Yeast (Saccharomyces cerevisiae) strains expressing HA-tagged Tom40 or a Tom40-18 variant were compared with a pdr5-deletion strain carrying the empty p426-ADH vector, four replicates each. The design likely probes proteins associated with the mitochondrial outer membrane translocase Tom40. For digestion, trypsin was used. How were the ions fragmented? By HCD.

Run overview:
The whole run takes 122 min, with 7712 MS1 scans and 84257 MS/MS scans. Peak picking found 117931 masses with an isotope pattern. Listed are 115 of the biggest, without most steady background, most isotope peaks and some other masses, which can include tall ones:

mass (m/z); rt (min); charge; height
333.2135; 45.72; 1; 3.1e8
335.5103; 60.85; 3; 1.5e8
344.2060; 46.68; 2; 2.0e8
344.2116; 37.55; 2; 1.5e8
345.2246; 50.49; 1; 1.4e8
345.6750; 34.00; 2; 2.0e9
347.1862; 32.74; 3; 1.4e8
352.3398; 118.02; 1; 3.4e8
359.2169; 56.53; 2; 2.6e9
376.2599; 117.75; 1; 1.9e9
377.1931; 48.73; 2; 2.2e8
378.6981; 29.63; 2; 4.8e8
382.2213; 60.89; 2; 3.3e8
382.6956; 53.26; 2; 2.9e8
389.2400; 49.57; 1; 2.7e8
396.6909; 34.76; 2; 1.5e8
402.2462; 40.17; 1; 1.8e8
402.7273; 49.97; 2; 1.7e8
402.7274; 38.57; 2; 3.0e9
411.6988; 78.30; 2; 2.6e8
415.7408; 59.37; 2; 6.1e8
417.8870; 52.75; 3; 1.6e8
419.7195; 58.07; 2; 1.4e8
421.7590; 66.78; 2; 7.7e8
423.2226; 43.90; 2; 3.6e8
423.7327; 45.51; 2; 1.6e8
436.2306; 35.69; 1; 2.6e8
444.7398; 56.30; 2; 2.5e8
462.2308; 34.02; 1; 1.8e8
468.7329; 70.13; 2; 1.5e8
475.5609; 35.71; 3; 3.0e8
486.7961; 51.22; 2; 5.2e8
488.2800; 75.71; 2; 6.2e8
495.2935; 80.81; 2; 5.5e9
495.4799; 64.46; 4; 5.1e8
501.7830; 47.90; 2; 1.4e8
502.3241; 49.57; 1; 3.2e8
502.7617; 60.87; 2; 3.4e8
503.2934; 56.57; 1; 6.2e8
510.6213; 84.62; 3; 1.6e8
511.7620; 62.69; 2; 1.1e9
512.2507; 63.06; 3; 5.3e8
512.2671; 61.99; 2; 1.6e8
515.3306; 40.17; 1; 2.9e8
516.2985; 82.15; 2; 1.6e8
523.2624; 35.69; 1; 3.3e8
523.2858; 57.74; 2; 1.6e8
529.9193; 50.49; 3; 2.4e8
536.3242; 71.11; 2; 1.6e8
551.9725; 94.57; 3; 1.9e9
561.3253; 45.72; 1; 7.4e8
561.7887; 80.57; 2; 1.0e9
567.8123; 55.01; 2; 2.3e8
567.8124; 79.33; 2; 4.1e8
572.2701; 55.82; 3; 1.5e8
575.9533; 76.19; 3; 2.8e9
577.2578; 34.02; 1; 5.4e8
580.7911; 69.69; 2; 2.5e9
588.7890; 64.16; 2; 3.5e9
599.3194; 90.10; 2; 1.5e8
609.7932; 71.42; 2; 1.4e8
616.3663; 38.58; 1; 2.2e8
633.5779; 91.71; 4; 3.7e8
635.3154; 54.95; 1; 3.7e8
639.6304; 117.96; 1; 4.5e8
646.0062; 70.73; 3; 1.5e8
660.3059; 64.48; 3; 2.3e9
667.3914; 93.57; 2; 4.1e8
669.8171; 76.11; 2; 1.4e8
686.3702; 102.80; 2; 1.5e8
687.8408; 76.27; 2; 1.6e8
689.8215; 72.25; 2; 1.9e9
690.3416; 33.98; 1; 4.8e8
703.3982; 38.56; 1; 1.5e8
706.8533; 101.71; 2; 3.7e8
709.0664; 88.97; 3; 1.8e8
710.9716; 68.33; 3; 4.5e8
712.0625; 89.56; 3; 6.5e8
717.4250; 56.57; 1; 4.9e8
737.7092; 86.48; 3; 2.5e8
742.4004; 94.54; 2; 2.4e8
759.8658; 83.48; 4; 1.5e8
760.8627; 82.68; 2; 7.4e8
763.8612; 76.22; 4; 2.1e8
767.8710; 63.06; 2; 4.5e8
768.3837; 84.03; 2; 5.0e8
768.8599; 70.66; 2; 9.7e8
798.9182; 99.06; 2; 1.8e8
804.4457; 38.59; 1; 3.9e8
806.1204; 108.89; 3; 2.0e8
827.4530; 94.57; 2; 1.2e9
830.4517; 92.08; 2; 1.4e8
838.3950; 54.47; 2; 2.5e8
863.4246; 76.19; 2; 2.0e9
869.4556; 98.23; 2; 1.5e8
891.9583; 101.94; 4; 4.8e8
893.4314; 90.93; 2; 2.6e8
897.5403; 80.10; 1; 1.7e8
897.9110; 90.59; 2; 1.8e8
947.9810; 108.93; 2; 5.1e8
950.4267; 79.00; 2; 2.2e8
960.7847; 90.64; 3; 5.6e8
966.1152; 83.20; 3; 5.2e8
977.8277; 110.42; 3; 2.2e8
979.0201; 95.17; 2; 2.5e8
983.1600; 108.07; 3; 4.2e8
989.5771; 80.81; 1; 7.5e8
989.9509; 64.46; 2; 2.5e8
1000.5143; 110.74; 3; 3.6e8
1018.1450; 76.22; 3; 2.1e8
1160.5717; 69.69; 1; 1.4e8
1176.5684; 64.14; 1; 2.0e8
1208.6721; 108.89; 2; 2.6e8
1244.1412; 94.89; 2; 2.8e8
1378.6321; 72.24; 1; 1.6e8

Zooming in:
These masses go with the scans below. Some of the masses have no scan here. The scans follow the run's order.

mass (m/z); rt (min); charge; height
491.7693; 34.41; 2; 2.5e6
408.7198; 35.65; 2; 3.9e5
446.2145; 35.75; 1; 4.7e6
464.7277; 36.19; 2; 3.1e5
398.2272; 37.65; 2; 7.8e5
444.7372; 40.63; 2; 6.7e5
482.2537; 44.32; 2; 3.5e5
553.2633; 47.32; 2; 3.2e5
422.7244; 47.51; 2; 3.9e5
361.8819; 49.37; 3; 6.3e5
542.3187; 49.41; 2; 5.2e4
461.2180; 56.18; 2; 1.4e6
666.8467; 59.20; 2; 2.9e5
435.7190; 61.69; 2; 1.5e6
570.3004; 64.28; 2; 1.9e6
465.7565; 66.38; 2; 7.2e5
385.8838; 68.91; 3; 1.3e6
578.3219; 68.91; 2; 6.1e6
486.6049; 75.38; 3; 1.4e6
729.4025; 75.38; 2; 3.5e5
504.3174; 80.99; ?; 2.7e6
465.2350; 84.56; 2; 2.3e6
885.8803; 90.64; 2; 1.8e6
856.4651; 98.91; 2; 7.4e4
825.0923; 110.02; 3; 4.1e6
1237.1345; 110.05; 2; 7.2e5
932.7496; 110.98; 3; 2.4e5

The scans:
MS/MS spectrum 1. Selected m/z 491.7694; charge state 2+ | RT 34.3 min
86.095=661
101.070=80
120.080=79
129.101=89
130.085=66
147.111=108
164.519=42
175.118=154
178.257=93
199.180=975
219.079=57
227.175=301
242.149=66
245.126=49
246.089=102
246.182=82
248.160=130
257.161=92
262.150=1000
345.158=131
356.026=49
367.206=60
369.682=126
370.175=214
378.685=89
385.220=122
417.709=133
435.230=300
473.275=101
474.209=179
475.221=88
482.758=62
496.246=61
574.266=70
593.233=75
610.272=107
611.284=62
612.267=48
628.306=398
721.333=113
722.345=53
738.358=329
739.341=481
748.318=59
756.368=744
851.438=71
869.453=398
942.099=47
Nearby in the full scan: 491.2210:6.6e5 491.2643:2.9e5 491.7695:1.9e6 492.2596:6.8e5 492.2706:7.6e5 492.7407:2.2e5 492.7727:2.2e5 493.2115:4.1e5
Fragment annotation: y1 +K (147.111); y2 +T (248.160); y3 +H (385.220); y5 +NE (628.306); y6 +Q (756.368); y6++ (378.685); y7 +L (869.453); y7++ (435.230); b2 +IL (227.175); y1-H2O (129.101); y1-NH3 (130.085); y3-H2O (367.206); y4-H2O (496.246); y5-NH3 (611.284); y6-H2O (738.358); y6-NH3 (739.341); y6-H2O++ (369.682); y6-NH3++ (370.175); y7-H2O (851.438); a2 (199.180); precursor-H2O++ (482.758); LQ internal (242.149); L/I immonium (86.095); Q immonium (101.070)
Call: ILQNEHTK (near certain, 99%)

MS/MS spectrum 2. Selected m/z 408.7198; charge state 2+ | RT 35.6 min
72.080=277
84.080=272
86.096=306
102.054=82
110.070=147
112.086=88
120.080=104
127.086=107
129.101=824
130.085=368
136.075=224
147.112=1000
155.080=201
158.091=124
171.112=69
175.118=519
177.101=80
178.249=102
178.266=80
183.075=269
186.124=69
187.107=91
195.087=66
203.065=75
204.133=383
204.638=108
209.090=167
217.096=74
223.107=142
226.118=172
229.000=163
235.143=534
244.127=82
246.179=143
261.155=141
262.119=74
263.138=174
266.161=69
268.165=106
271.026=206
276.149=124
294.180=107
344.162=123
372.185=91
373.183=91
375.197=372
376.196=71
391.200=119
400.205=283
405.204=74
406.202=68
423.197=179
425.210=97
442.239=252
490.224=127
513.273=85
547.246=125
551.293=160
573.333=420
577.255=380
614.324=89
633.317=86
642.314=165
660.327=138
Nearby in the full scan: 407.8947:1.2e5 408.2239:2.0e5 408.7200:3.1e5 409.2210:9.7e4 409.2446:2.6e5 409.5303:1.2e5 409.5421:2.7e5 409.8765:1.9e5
Fragment annotation: y1 +R (175.118); y3 +AE (375.197); y4 +D (490.224); y5 +G (547.246); y6 +L (660.327); b4 (442.239); b5 +A (513.273); b6 +E (642.314); y1-NH3 (158.091); b4-NH3 (425.210); a6 (614.324); precursor-NH3++ (400.205); L/I immonium (86.096); E immonium (102.054); R-NH3 immonium (112.086)
Call: RLGDAER (near certain, 99%)

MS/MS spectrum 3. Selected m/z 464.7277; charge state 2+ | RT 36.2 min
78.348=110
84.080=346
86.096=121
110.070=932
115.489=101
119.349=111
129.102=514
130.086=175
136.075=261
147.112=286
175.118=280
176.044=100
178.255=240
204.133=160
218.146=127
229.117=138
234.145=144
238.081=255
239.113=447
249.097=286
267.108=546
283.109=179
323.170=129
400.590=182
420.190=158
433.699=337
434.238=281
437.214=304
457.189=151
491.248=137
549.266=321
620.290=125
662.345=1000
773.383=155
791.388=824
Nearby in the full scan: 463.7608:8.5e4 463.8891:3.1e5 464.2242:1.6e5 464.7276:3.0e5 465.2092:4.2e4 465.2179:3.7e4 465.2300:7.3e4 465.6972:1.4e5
Fragment annotation: y1 +R (175.118); y4 +TAS (434.238); y5 +D (549.266); y6 +L (662.345); y7 +E (791.388); b2 +HE (267.108); y7-H2O (773.383); b2-H2O (249.097); a2 (239.113); LD internal (229.117); L/I immonium (86.096); H immonium (110.070)
Call: HELDTASR (near certain, 99%)

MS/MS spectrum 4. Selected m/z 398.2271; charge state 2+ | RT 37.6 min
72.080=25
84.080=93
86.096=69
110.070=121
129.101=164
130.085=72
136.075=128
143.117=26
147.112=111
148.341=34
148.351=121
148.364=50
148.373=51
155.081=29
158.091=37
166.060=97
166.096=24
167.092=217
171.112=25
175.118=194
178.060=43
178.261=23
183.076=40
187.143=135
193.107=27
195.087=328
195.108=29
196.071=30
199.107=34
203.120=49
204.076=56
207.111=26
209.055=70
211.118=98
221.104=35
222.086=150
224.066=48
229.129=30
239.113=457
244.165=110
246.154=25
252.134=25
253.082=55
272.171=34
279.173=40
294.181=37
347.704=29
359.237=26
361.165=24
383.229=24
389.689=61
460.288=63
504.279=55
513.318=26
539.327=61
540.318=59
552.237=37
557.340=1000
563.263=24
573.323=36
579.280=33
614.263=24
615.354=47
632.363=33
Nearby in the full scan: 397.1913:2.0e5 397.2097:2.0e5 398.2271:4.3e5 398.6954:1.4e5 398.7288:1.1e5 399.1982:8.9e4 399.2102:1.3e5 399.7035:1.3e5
Fragment annotation: y1 +R (175.118); y2 +A (246.154); y3 +I (359.237); y4 +T (460.288); y5 +P (557.340); y5++ (279.173); y6++ +H (347.704); b2 +TH (239.113); y1-NH3 (158.091); y2-NH3 (229.129); y5-H2O (539.327); y5-NH3 (540.318); b2-H2O (221.104); a2 (211.118); PT-CO internal (171.112); PT internal (199.107); PTIA internal (383.229); L/I immonium (86.096); H immonium (110.070)
Call: THPTIAR (near certain, 99%)

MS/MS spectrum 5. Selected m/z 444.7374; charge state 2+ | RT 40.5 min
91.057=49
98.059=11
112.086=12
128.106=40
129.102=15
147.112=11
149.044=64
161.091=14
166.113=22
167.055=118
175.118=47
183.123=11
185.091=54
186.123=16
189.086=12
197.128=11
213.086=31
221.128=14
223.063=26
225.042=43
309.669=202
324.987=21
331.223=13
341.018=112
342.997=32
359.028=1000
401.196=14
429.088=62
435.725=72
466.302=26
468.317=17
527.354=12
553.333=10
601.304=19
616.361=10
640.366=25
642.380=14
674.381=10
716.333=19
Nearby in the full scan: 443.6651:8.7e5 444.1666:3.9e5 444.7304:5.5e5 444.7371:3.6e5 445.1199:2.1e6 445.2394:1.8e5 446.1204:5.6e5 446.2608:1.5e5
Fragment annotation: none
Call: unknown

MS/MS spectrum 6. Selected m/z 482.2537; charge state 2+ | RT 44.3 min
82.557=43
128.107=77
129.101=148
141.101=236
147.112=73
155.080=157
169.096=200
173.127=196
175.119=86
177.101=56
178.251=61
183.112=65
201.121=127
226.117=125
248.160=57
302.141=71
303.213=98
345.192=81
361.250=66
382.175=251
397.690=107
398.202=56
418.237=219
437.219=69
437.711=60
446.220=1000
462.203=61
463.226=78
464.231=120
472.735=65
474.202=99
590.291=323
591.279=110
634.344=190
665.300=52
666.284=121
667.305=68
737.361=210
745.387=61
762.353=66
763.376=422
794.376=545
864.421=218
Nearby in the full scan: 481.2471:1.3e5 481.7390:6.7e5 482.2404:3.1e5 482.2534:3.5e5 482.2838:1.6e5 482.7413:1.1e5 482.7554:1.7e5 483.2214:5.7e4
Fragment annotation: y1 +K (147.112); y2 +T (248.160); y3 +I (361.250); y6 +SGE (634.344); y7 +E (763.376); y8 +T (864.421); b2 +VT (201.121); y1-H2O (129.101); y7-H2O (745.387); b2-H2O (183.112); a2 (173.127)
Call: VTESGEITK (near certain, 99%)

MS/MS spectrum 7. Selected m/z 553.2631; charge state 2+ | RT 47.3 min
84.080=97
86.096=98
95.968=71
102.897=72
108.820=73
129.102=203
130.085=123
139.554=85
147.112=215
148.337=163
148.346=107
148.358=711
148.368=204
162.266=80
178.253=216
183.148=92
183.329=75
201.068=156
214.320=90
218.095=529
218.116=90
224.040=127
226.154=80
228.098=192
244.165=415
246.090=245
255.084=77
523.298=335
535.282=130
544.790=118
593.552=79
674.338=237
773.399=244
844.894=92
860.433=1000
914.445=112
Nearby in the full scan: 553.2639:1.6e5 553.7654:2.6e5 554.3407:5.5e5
Fragment annotation: y1 +K (147.112); y2 +P (244.165); y6 (674.338); y7 +V (773.399); y8 +S (860.433); b2 +AC[+71.0371] (246.090); y1-H2O (129.102); y1-NH3 (130.085); y2-H2O (226.154); a2 (218.095); K-NH3 immonium (84.080)
Call: AC[+71.0371]SVEETAPK (very likely, 90%)

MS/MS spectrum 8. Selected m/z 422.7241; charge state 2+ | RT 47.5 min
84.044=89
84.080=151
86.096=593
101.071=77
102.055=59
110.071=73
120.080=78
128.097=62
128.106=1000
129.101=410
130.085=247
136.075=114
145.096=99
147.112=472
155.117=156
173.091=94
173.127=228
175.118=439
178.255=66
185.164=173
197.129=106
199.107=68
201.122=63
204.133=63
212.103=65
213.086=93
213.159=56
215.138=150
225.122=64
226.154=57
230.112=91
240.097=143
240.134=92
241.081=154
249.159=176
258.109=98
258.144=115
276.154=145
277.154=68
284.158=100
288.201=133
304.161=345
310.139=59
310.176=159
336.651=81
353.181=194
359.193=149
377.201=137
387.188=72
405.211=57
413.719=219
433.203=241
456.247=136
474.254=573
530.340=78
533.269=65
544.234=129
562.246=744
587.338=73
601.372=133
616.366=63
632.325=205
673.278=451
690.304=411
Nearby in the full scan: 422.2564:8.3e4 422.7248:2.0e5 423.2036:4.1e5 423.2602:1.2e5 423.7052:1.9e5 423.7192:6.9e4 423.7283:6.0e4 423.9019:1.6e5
Fragment annotation: y1 +K (147.112); y2 +E (276.154); y3 +T (377.201); y4 +P (474.254); y5 +I (587.338); b2 +QE (258.109); y1-H2O (129.101); y1-NH3 (130.085); y2-H2O (258.144); y3-H2O (359.193); y4-H2O (456.247); b2-H2O (240.097); b2-NH3 (241.081); b3-H2O (353.181); a1 (101.071); a2 (230.112); precursor-H2O++ (413.719); E-H2O immonium (84.044); K-NH3 immonium (84.080); L/I immonium (86.096); E immonium (102.055)
Call: QEIPTEK (near certain, 99%)

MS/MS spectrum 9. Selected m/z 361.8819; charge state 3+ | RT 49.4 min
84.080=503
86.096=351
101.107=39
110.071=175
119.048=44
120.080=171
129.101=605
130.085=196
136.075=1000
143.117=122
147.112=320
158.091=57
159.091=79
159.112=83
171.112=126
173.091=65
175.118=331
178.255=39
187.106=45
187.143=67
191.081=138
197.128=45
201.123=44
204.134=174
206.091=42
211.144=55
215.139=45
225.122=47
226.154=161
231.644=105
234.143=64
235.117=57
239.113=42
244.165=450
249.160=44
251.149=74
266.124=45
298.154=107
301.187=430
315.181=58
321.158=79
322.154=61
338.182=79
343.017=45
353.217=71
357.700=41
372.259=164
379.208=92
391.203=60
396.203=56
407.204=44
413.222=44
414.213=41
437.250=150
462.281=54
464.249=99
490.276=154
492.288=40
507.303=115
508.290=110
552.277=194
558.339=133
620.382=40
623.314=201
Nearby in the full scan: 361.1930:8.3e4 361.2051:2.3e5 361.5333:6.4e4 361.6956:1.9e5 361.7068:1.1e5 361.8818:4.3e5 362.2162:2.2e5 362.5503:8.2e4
Fragment annotation: y1 +K (147.112); y2 +G (204.134); y3 +P (301.187); y4 +Y (464.249); y6++ +HL (357.700); b4 (507.303); b5 +L (620.382); y1-H2O (129.101); y1-NH3 (130.085); y2-NH3 (187.106); b3-NH3 (353.217); b4-NH3 (490.276); a1 (101.107); LQH internal (379.208); HLY internal (414.213); LQHL internal (492.288); K-NH3 immonium (84.080); L/I immonium (86.096); H immonium (110.071); Y immonium (136.075)
Call: KLQHLYPGK (near certain, 99%)

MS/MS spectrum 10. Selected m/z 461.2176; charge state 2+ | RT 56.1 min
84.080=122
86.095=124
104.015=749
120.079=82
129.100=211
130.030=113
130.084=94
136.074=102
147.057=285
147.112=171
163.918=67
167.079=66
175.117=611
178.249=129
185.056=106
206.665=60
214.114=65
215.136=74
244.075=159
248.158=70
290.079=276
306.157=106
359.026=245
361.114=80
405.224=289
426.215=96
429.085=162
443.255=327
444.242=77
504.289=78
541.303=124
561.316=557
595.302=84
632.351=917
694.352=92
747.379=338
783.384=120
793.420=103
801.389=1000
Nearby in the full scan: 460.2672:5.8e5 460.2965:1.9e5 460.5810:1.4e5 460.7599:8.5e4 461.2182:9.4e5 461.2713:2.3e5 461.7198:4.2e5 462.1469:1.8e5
Fragment annotation: y1 +R (175.117); y2 +M (306.157); y3 +V (405.224); y4 +V (504.289); y5 +G (561.316); y6 +A (632.351); y7 +D (747.379); b2 +C[+71.0371]D (290.079); b3 +A (361.114); a1 (147.057)
Call: C[+71.0371]DAGVVMR (very likely, 90%)

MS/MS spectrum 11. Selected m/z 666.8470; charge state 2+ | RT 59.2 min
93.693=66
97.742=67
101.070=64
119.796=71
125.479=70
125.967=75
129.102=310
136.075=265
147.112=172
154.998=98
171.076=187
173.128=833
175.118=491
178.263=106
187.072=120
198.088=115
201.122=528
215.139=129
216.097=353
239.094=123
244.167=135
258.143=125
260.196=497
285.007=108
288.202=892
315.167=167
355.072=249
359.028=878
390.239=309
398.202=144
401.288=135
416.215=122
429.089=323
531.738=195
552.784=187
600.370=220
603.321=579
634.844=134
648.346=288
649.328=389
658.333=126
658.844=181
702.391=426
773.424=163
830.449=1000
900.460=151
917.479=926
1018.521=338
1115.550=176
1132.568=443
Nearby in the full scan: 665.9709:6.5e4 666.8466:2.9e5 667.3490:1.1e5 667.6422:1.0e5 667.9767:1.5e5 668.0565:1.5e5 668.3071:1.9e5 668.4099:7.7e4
Fragment annotation: y1 +R (175.118); y2 +I (288.202); y5 +SNN (603.321); y6 +V (702.391); y7 +A (773.424); y8 +G (830.449); y9 +S (917.479); y10 +T (1018.521); y11 +N (1132.568); b2 +SI (201.122); b3 +N (315.167); b4 +T (416.215); y9-NH3 (900.460); y11-NH3 (1115.550); b4-H2O (398.202); a2 (173.128); precursor-NH3++ (658.333); NT-H2O internal (198.088); NT internal (216.097); AVS internal (258.143)
Call: SINTSGAVSNNIR (near certain, 99%)

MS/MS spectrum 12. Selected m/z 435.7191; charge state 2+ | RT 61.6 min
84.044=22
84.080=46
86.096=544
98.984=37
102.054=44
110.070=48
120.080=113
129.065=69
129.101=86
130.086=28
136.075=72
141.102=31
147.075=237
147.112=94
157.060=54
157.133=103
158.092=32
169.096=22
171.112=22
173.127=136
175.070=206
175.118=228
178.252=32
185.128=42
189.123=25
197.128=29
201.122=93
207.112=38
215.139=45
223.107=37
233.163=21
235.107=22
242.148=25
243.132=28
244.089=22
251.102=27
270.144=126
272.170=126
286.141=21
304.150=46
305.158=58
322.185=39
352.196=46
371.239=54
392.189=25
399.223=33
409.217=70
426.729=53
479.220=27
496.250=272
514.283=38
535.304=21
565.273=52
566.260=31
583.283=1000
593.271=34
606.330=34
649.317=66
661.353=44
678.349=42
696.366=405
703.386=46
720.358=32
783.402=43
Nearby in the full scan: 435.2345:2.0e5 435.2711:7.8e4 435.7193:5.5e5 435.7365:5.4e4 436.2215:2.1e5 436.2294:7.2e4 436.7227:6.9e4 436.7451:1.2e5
Fragment annotation: y1 +R (175.118); y2 +F (322.185); y3 +S (409.217); y4 +S (496.250); y5 +S (583.283); y6 +L (696.366); y7 +S (783.402); b2 +SS (175.070); y1-NH3 (158.092); y2-NH3 (305.158); y3-NH3 (392.189); y4-NH3 (479.220); y5-H2O (565.273); y5-NH3 (566.260); y6-H2O (678.349); b2-H2O (157.060); b3-H2O (270.144); a2 (147.075); SL-CO internal (173.127); SL internal (201.122); SF-CO internal (207.112); SF internal (235.107); L/I immonium (86.096); F immonium (120.080)
Call: SSLSSSFR (near certain, 99%)

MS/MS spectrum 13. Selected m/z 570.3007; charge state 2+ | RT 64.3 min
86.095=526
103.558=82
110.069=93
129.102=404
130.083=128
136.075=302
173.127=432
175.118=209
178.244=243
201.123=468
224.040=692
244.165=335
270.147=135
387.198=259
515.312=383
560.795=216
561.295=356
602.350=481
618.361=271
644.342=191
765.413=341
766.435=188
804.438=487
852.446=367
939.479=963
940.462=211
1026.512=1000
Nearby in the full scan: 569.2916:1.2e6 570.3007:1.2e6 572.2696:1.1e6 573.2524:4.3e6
Fragment annotation: y5 (515.312); y6 +S (602.350); y7 +Y (765.413); y8 +S (852.446); y9 +S (939.479); y10 +S (1026.512); b2 +IS (201.123); y1-H2O (129.102); b3-H2O (270.147); a2 (173.127); precursor-H2O++ (561.295); L/I immonium (86.095); Y immonium (136.075)
Call: ISSSYSPSALK (near certain, 99%)

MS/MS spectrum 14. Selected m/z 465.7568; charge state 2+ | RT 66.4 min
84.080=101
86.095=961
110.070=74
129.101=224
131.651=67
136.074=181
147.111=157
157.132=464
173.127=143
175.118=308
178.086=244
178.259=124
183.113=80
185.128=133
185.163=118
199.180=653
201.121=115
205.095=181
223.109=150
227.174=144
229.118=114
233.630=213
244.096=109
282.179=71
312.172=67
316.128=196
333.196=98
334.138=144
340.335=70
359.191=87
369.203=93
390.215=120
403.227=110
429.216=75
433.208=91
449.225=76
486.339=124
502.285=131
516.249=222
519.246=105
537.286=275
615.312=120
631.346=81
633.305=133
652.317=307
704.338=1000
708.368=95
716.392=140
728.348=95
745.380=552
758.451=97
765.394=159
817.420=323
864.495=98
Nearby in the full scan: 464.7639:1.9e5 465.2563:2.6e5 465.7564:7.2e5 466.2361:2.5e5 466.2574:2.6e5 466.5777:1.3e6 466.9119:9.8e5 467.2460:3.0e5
Fragment annotation: y1 +K (147.111); y2 +W (333.196); y3 +G (390.215); y4 +E (519.246); y5 +N (633.305); y6 +A (704.338); y7 +I (817.420); b2 +II (227.174); y1-H2O (129.101); a2 (199.180); K-NH3 immonium (84.080); L/I immonium (86.095)
Call: IIANEGWK (near certain, 99%)

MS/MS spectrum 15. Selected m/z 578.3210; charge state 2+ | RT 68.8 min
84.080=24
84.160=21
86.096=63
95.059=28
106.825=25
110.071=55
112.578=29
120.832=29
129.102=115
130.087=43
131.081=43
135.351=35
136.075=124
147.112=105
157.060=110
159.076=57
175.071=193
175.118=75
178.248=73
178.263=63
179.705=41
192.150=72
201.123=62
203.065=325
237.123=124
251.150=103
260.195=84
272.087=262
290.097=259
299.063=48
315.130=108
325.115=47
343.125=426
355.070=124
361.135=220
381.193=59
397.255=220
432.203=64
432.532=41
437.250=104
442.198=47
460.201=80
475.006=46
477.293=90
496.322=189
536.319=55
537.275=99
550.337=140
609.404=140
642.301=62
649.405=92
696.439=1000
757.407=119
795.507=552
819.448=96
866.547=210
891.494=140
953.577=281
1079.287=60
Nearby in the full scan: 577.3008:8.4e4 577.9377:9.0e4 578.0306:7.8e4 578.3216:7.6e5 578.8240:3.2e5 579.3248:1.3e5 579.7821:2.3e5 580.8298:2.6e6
Fragment annotation: y1 +K (147.112); y2 +L (260.195); y3 +H (397.255); y4 +V (496.322); y5 +I (609.404); y6 +S (696.439); y7 +V (795.507); y8 +A (866.547); y9 +S (953.577); y9++ (477.293); b2 +SD (203.065); b3 +S (290.097); b4 +A (361.135); b5 +V (460.201); y1-H2O (129.102); y1-NH3 (130.087); b3-H2O (272.087); b4-H2O (343.125); b5-H2O (442.198); b7-H2O (642.301); a2 (175.071); SA-CO internal (131.081); SA internal (159.076); SI internal (201.123); HL internal (251.150); SIVH internal (437.250); K-NH3 immonium (84.080); L/I immonium (86.096); H immonium (110.071)
Call: SDSAVSIVHLK (near certain, 99%)

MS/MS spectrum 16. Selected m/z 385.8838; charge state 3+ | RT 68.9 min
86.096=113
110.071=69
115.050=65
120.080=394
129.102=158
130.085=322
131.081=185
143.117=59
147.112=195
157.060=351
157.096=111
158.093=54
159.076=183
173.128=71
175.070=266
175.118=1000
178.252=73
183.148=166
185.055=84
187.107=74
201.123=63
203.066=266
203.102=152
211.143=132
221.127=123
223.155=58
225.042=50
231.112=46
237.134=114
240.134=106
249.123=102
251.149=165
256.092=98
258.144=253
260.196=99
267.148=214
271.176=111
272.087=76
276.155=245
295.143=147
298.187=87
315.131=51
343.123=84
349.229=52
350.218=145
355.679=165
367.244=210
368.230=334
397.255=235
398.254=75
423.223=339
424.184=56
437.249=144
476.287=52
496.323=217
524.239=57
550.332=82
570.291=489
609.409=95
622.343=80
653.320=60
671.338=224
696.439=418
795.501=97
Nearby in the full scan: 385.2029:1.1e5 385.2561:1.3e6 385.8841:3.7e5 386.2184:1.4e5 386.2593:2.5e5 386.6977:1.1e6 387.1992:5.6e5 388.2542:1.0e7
Same neutral mass as scan 15, in a different charge state and at about the same time. The peaks in common include that scan's b2, y1, y2, y3, y4, y5, y6 and y7.
Fragment annotation: y1 +K (147.112); y2 +L (260.196); y3 +H (397.255); y4 +V (496.323); y5 +I (609.409); y6 +S (696.439); y7 +V (795.501); y7++ (398.254); b2 +SD (203.066); y1-H2O (129.102); y1-NH3 (130.085); b2-H2O (185.055); b3-H2O (272.087); b4-H2O (343.123); a2 (175.070); SAV-H2O internal (240.134); SAV internal (258.144); IVH internal (350.218); SIVH internal (437.249); L/I immonium (86.096); H immonium (110.071)
Call: SDSAVSIVHLK (near certain, 99%)

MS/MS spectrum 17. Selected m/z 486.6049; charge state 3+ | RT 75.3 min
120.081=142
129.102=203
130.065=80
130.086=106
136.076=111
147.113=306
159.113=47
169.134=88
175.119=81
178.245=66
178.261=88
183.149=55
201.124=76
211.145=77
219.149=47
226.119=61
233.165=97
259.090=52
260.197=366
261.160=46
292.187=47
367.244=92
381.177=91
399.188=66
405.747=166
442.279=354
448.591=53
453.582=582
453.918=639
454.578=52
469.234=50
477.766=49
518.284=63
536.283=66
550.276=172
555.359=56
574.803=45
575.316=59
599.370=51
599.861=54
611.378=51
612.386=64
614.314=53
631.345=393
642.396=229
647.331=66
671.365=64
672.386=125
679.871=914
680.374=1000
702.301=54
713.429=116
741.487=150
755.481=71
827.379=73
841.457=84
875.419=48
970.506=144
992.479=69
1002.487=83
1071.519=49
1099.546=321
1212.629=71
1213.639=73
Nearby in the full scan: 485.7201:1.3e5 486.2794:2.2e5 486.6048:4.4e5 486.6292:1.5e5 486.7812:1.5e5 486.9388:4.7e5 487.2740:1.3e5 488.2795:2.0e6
Fragment annotation: y1 +K (147.113); y2 +I (260.197); y4 +EE (518.284); y5 +E (647.331); y9++ (574.803); y10++ +L (631.345); y11++ +P (679.871); y11+++ (453.582); y1-H2O (129.102); y1-NH3 (130.086); y11-NH3++ (671.365); a2 (169.134); PLR internal (367.244); F immonium (120.081); y11+++ isotope (453.918); y11++ isotope (680.374)
Call: VPLRPFTEEEIK (near certain, 99%)

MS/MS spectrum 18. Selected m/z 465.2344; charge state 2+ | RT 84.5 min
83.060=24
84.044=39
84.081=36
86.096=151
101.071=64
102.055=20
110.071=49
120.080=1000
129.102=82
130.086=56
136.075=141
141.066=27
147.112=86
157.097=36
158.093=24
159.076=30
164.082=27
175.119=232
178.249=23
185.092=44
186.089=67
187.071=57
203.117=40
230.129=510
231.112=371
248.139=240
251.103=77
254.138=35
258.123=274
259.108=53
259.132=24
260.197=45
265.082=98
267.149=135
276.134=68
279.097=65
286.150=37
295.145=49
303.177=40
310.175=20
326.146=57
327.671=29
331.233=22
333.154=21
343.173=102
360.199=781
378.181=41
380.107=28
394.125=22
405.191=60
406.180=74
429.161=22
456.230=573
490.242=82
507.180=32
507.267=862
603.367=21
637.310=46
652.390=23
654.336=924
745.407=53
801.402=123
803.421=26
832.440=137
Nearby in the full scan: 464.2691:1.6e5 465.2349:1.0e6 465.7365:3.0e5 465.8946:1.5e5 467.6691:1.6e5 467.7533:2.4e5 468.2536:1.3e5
Fragment annotation: y1 +R (175.119); y2 +Q (303.177); y3 +G (360.199); y4 +F (507.267); y4++ (254.138); y5 +F (654.336); y5++ (327.671); y6 +F (801.402); b2 +QF (276.134); y1-NH3 (158.093); y2-NH3 (286.150); y3-NH3 (343.173); y4-NH3 (490.242); y5-NH3 (637.310); b2-H2O (258.123); b2-NH3 (259.108); b3-H2O (405.191); b3-NH3 (406.180); a1 (101.071); a2 (248.139); precursor-H2O++ (456.230); GQ internal (186.089); FF-CO internal (267.149); FF internal (295.145); FGQ internal (333.154); Q-NH3 immonium (84.044); F immonium (120.080)
Call: QFFFGQR (near certain, 99%)

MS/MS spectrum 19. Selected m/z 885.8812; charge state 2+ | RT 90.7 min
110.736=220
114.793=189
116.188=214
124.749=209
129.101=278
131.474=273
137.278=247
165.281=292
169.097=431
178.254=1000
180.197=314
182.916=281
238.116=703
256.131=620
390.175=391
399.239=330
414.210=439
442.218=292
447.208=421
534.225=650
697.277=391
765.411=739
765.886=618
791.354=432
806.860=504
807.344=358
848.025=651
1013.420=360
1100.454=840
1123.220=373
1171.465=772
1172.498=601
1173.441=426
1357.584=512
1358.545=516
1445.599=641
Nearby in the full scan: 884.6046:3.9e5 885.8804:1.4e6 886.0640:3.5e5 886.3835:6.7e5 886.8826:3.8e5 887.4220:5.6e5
Fragment annotation: y3 +HSF (390.175); y4 +G (447.208); y5 +S (534.225); y9 (1013.420); y10 +S (1100.454); y11 +A (1171.465); y12 +W (1357.584); y15++ +PAS (806.860); b3 +GTP (256.131); b3-H2O (238.116)
Call: GTPASWASMNAYSGHSF (near certain, 99%)

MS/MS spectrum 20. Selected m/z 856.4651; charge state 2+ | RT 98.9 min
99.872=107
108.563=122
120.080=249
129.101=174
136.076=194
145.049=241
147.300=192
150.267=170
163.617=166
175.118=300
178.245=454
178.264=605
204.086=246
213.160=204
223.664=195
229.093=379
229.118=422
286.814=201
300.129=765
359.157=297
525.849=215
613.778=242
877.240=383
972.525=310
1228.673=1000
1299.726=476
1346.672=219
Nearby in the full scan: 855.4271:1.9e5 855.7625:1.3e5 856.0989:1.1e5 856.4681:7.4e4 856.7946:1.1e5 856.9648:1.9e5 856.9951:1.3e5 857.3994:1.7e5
Fragment annotation: y12 (1228.673); y13 +A (1299.726); b2 +NN (229.093); b3 +A (300.129); y1-H2O (129.101)
Call: NNAIAPDISIDGLSALK (very likely, 90%)

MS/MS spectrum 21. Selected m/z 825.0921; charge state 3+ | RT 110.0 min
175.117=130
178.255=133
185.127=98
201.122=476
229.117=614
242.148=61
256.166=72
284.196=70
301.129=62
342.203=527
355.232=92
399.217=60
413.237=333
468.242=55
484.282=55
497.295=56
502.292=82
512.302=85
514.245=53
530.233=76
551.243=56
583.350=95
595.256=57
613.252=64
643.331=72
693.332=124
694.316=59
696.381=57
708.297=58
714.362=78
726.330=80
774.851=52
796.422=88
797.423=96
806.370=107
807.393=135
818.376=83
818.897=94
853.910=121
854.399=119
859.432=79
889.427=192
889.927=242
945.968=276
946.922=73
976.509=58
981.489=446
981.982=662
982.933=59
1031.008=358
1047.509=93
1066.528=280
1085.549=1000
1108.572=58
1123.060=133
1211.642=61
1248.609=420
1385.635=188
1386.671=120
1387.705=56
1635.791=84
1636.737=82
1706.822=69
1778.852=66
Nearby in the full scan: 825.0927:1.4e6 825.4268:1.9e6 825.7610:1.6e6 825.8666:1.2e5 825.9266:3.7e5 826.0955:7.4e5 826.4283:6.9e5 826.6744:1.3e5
Fragment annotation: y1 +R (175.117); y4 +LVD (502.292); y9 (1085.549); y10 +Y (1248.609); y11++ +H (693.332); y13 +SY (1635.791); y13++ (818.376); y14 +A (1706.822); y14++ (853.910); y15++ +A (889.427); y16++ +I (945.968); y17++ +A (981.489); y18++ +V (1031.008); y19++ +A (1066.528); y20++ +L (1123.060); b2 +DL (229.117); b3 +L (342.203); b4 +A (413.237); b5 +V (512.302); b6 +A (583.350); y4-H2O (484.282); a2 (201.122); LA internal (185.127); AVA internal (242.148); AIA internal (256.166); LAV internal (284.196); YH internal (301.129); LAVA internal (355.232); y15++ isotope (889.927); y17++ isotope (981.982)
Call: DLLAVAIAASYHYPEIEDLVDR (near certain, 99%)

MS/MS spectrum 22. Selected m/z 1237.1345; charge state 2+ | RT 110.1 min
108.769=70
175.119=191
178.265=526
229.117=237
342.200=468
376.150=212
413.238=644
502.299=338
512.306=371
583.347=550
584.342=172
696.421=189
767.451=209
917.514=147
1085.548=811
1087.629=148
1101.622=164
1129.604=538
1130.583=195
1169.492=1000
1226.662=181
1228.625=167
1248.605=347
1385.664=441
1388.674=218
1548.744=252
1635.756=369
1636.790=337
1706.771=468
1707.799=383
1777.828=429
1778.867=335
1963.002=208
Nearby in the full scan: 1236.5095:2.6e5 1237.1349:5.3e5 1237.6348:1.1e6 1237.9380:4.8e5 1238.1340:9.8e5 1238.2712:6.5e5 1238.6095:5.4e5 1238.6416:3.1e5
The same neutral mass as scan 21, in a different charge state and at about the same time. The peaks in common include that scan's b4, b5, b6, y1, y4, y9, y10 and y13.
Fragment annotation: y1 +R (175.119); y4 +LVD (502.299); y9 (1085.548); y10 +Y (1248.605); y11 +H (1385.664); y12 +Y (1548.744); y13 +S (1635.756); y14 +A (1706.771); y15 +A (1777.828); b2 +DL (229.117); b3 +L (342.200); b4 +A (413.238); b5 +V (512.306); b6 +A (583.347); b7 +I (696.421); b8 +A (767.451); precursor-NH3++ (1228.625)
Call: DLLAVAIAASYHYPEIEDLVDR (near certain, 99%)

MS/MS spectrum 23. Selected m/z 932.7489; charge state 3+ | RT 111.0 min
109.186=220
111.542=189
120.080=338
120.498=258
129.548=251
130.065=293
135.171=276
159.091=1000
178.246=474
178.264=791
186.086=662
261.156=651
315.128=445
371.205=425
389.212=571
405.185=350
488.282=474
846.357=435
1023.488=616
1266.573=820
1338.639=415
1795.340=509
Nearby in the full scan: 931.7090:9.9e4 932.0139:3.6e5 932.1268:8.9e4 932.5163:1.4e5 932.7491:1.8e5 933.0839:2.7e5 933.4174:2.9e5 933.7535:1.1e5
Fragment annotation: y2 +NK (261.156); y3 +Q (389.212); y4 +V (488.282); y8 (1023.488); y10 +NE (1266.573); b2 +NA (186.086); b3 +E (315.128); y3-H2O (371.205); F immonium (120.080); W immonium (159.091)
Call: NAENWSSNLQEWANEFQEMVQNK (very likely, 90%)

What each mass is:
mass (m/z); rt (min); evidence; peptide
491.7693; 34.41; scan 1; ILQNEHTK
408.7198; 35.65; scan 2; RLGDAER
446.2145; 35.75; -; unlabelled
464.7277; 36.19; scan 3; HELDTASR
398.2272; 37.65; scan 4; THPTIAR
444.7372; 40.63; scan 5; unlabelled
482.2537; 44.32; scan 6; VTESGEITK
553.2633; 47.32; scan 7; AC[+71.0371]SVEETAPK
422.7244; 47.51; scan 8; QEIPTEK
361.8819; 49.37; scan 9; KLQHLYPGK
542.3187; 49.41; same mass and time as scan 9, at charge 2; KLQHLYPGK
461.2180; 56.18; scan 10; C[+71.0371]DAGVVMR
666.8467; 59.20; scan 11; SINTSGAVSNNIR
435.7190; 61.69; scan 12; SSLSSSFR
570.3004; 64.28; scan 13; ISSSYSPSALK
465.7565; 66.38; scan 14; IIANEGWK
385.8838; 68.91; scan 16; SDSAVSIVHLK
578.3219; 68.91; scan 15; SDSAVSIVHLK
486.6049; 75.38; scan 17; VPLRPFTEEEIK
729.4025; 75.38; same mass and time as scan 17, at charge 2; VPLRPFTEEEIK
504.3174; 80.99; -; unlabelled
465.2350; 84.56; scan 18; QFFFGQR
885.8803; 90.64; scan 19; GTPASWASMNAYSGHSF
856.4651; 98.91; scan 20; NNAIAPDISIDGLSALK
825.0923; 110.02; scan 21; DLLAVAIAASYHYPEIEDLVDR
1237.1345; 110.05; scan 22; DLLAVAIAASYHYPEIEDLVDR
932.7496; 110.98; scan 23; NAENWSSNLQEWANEFQEMVQNK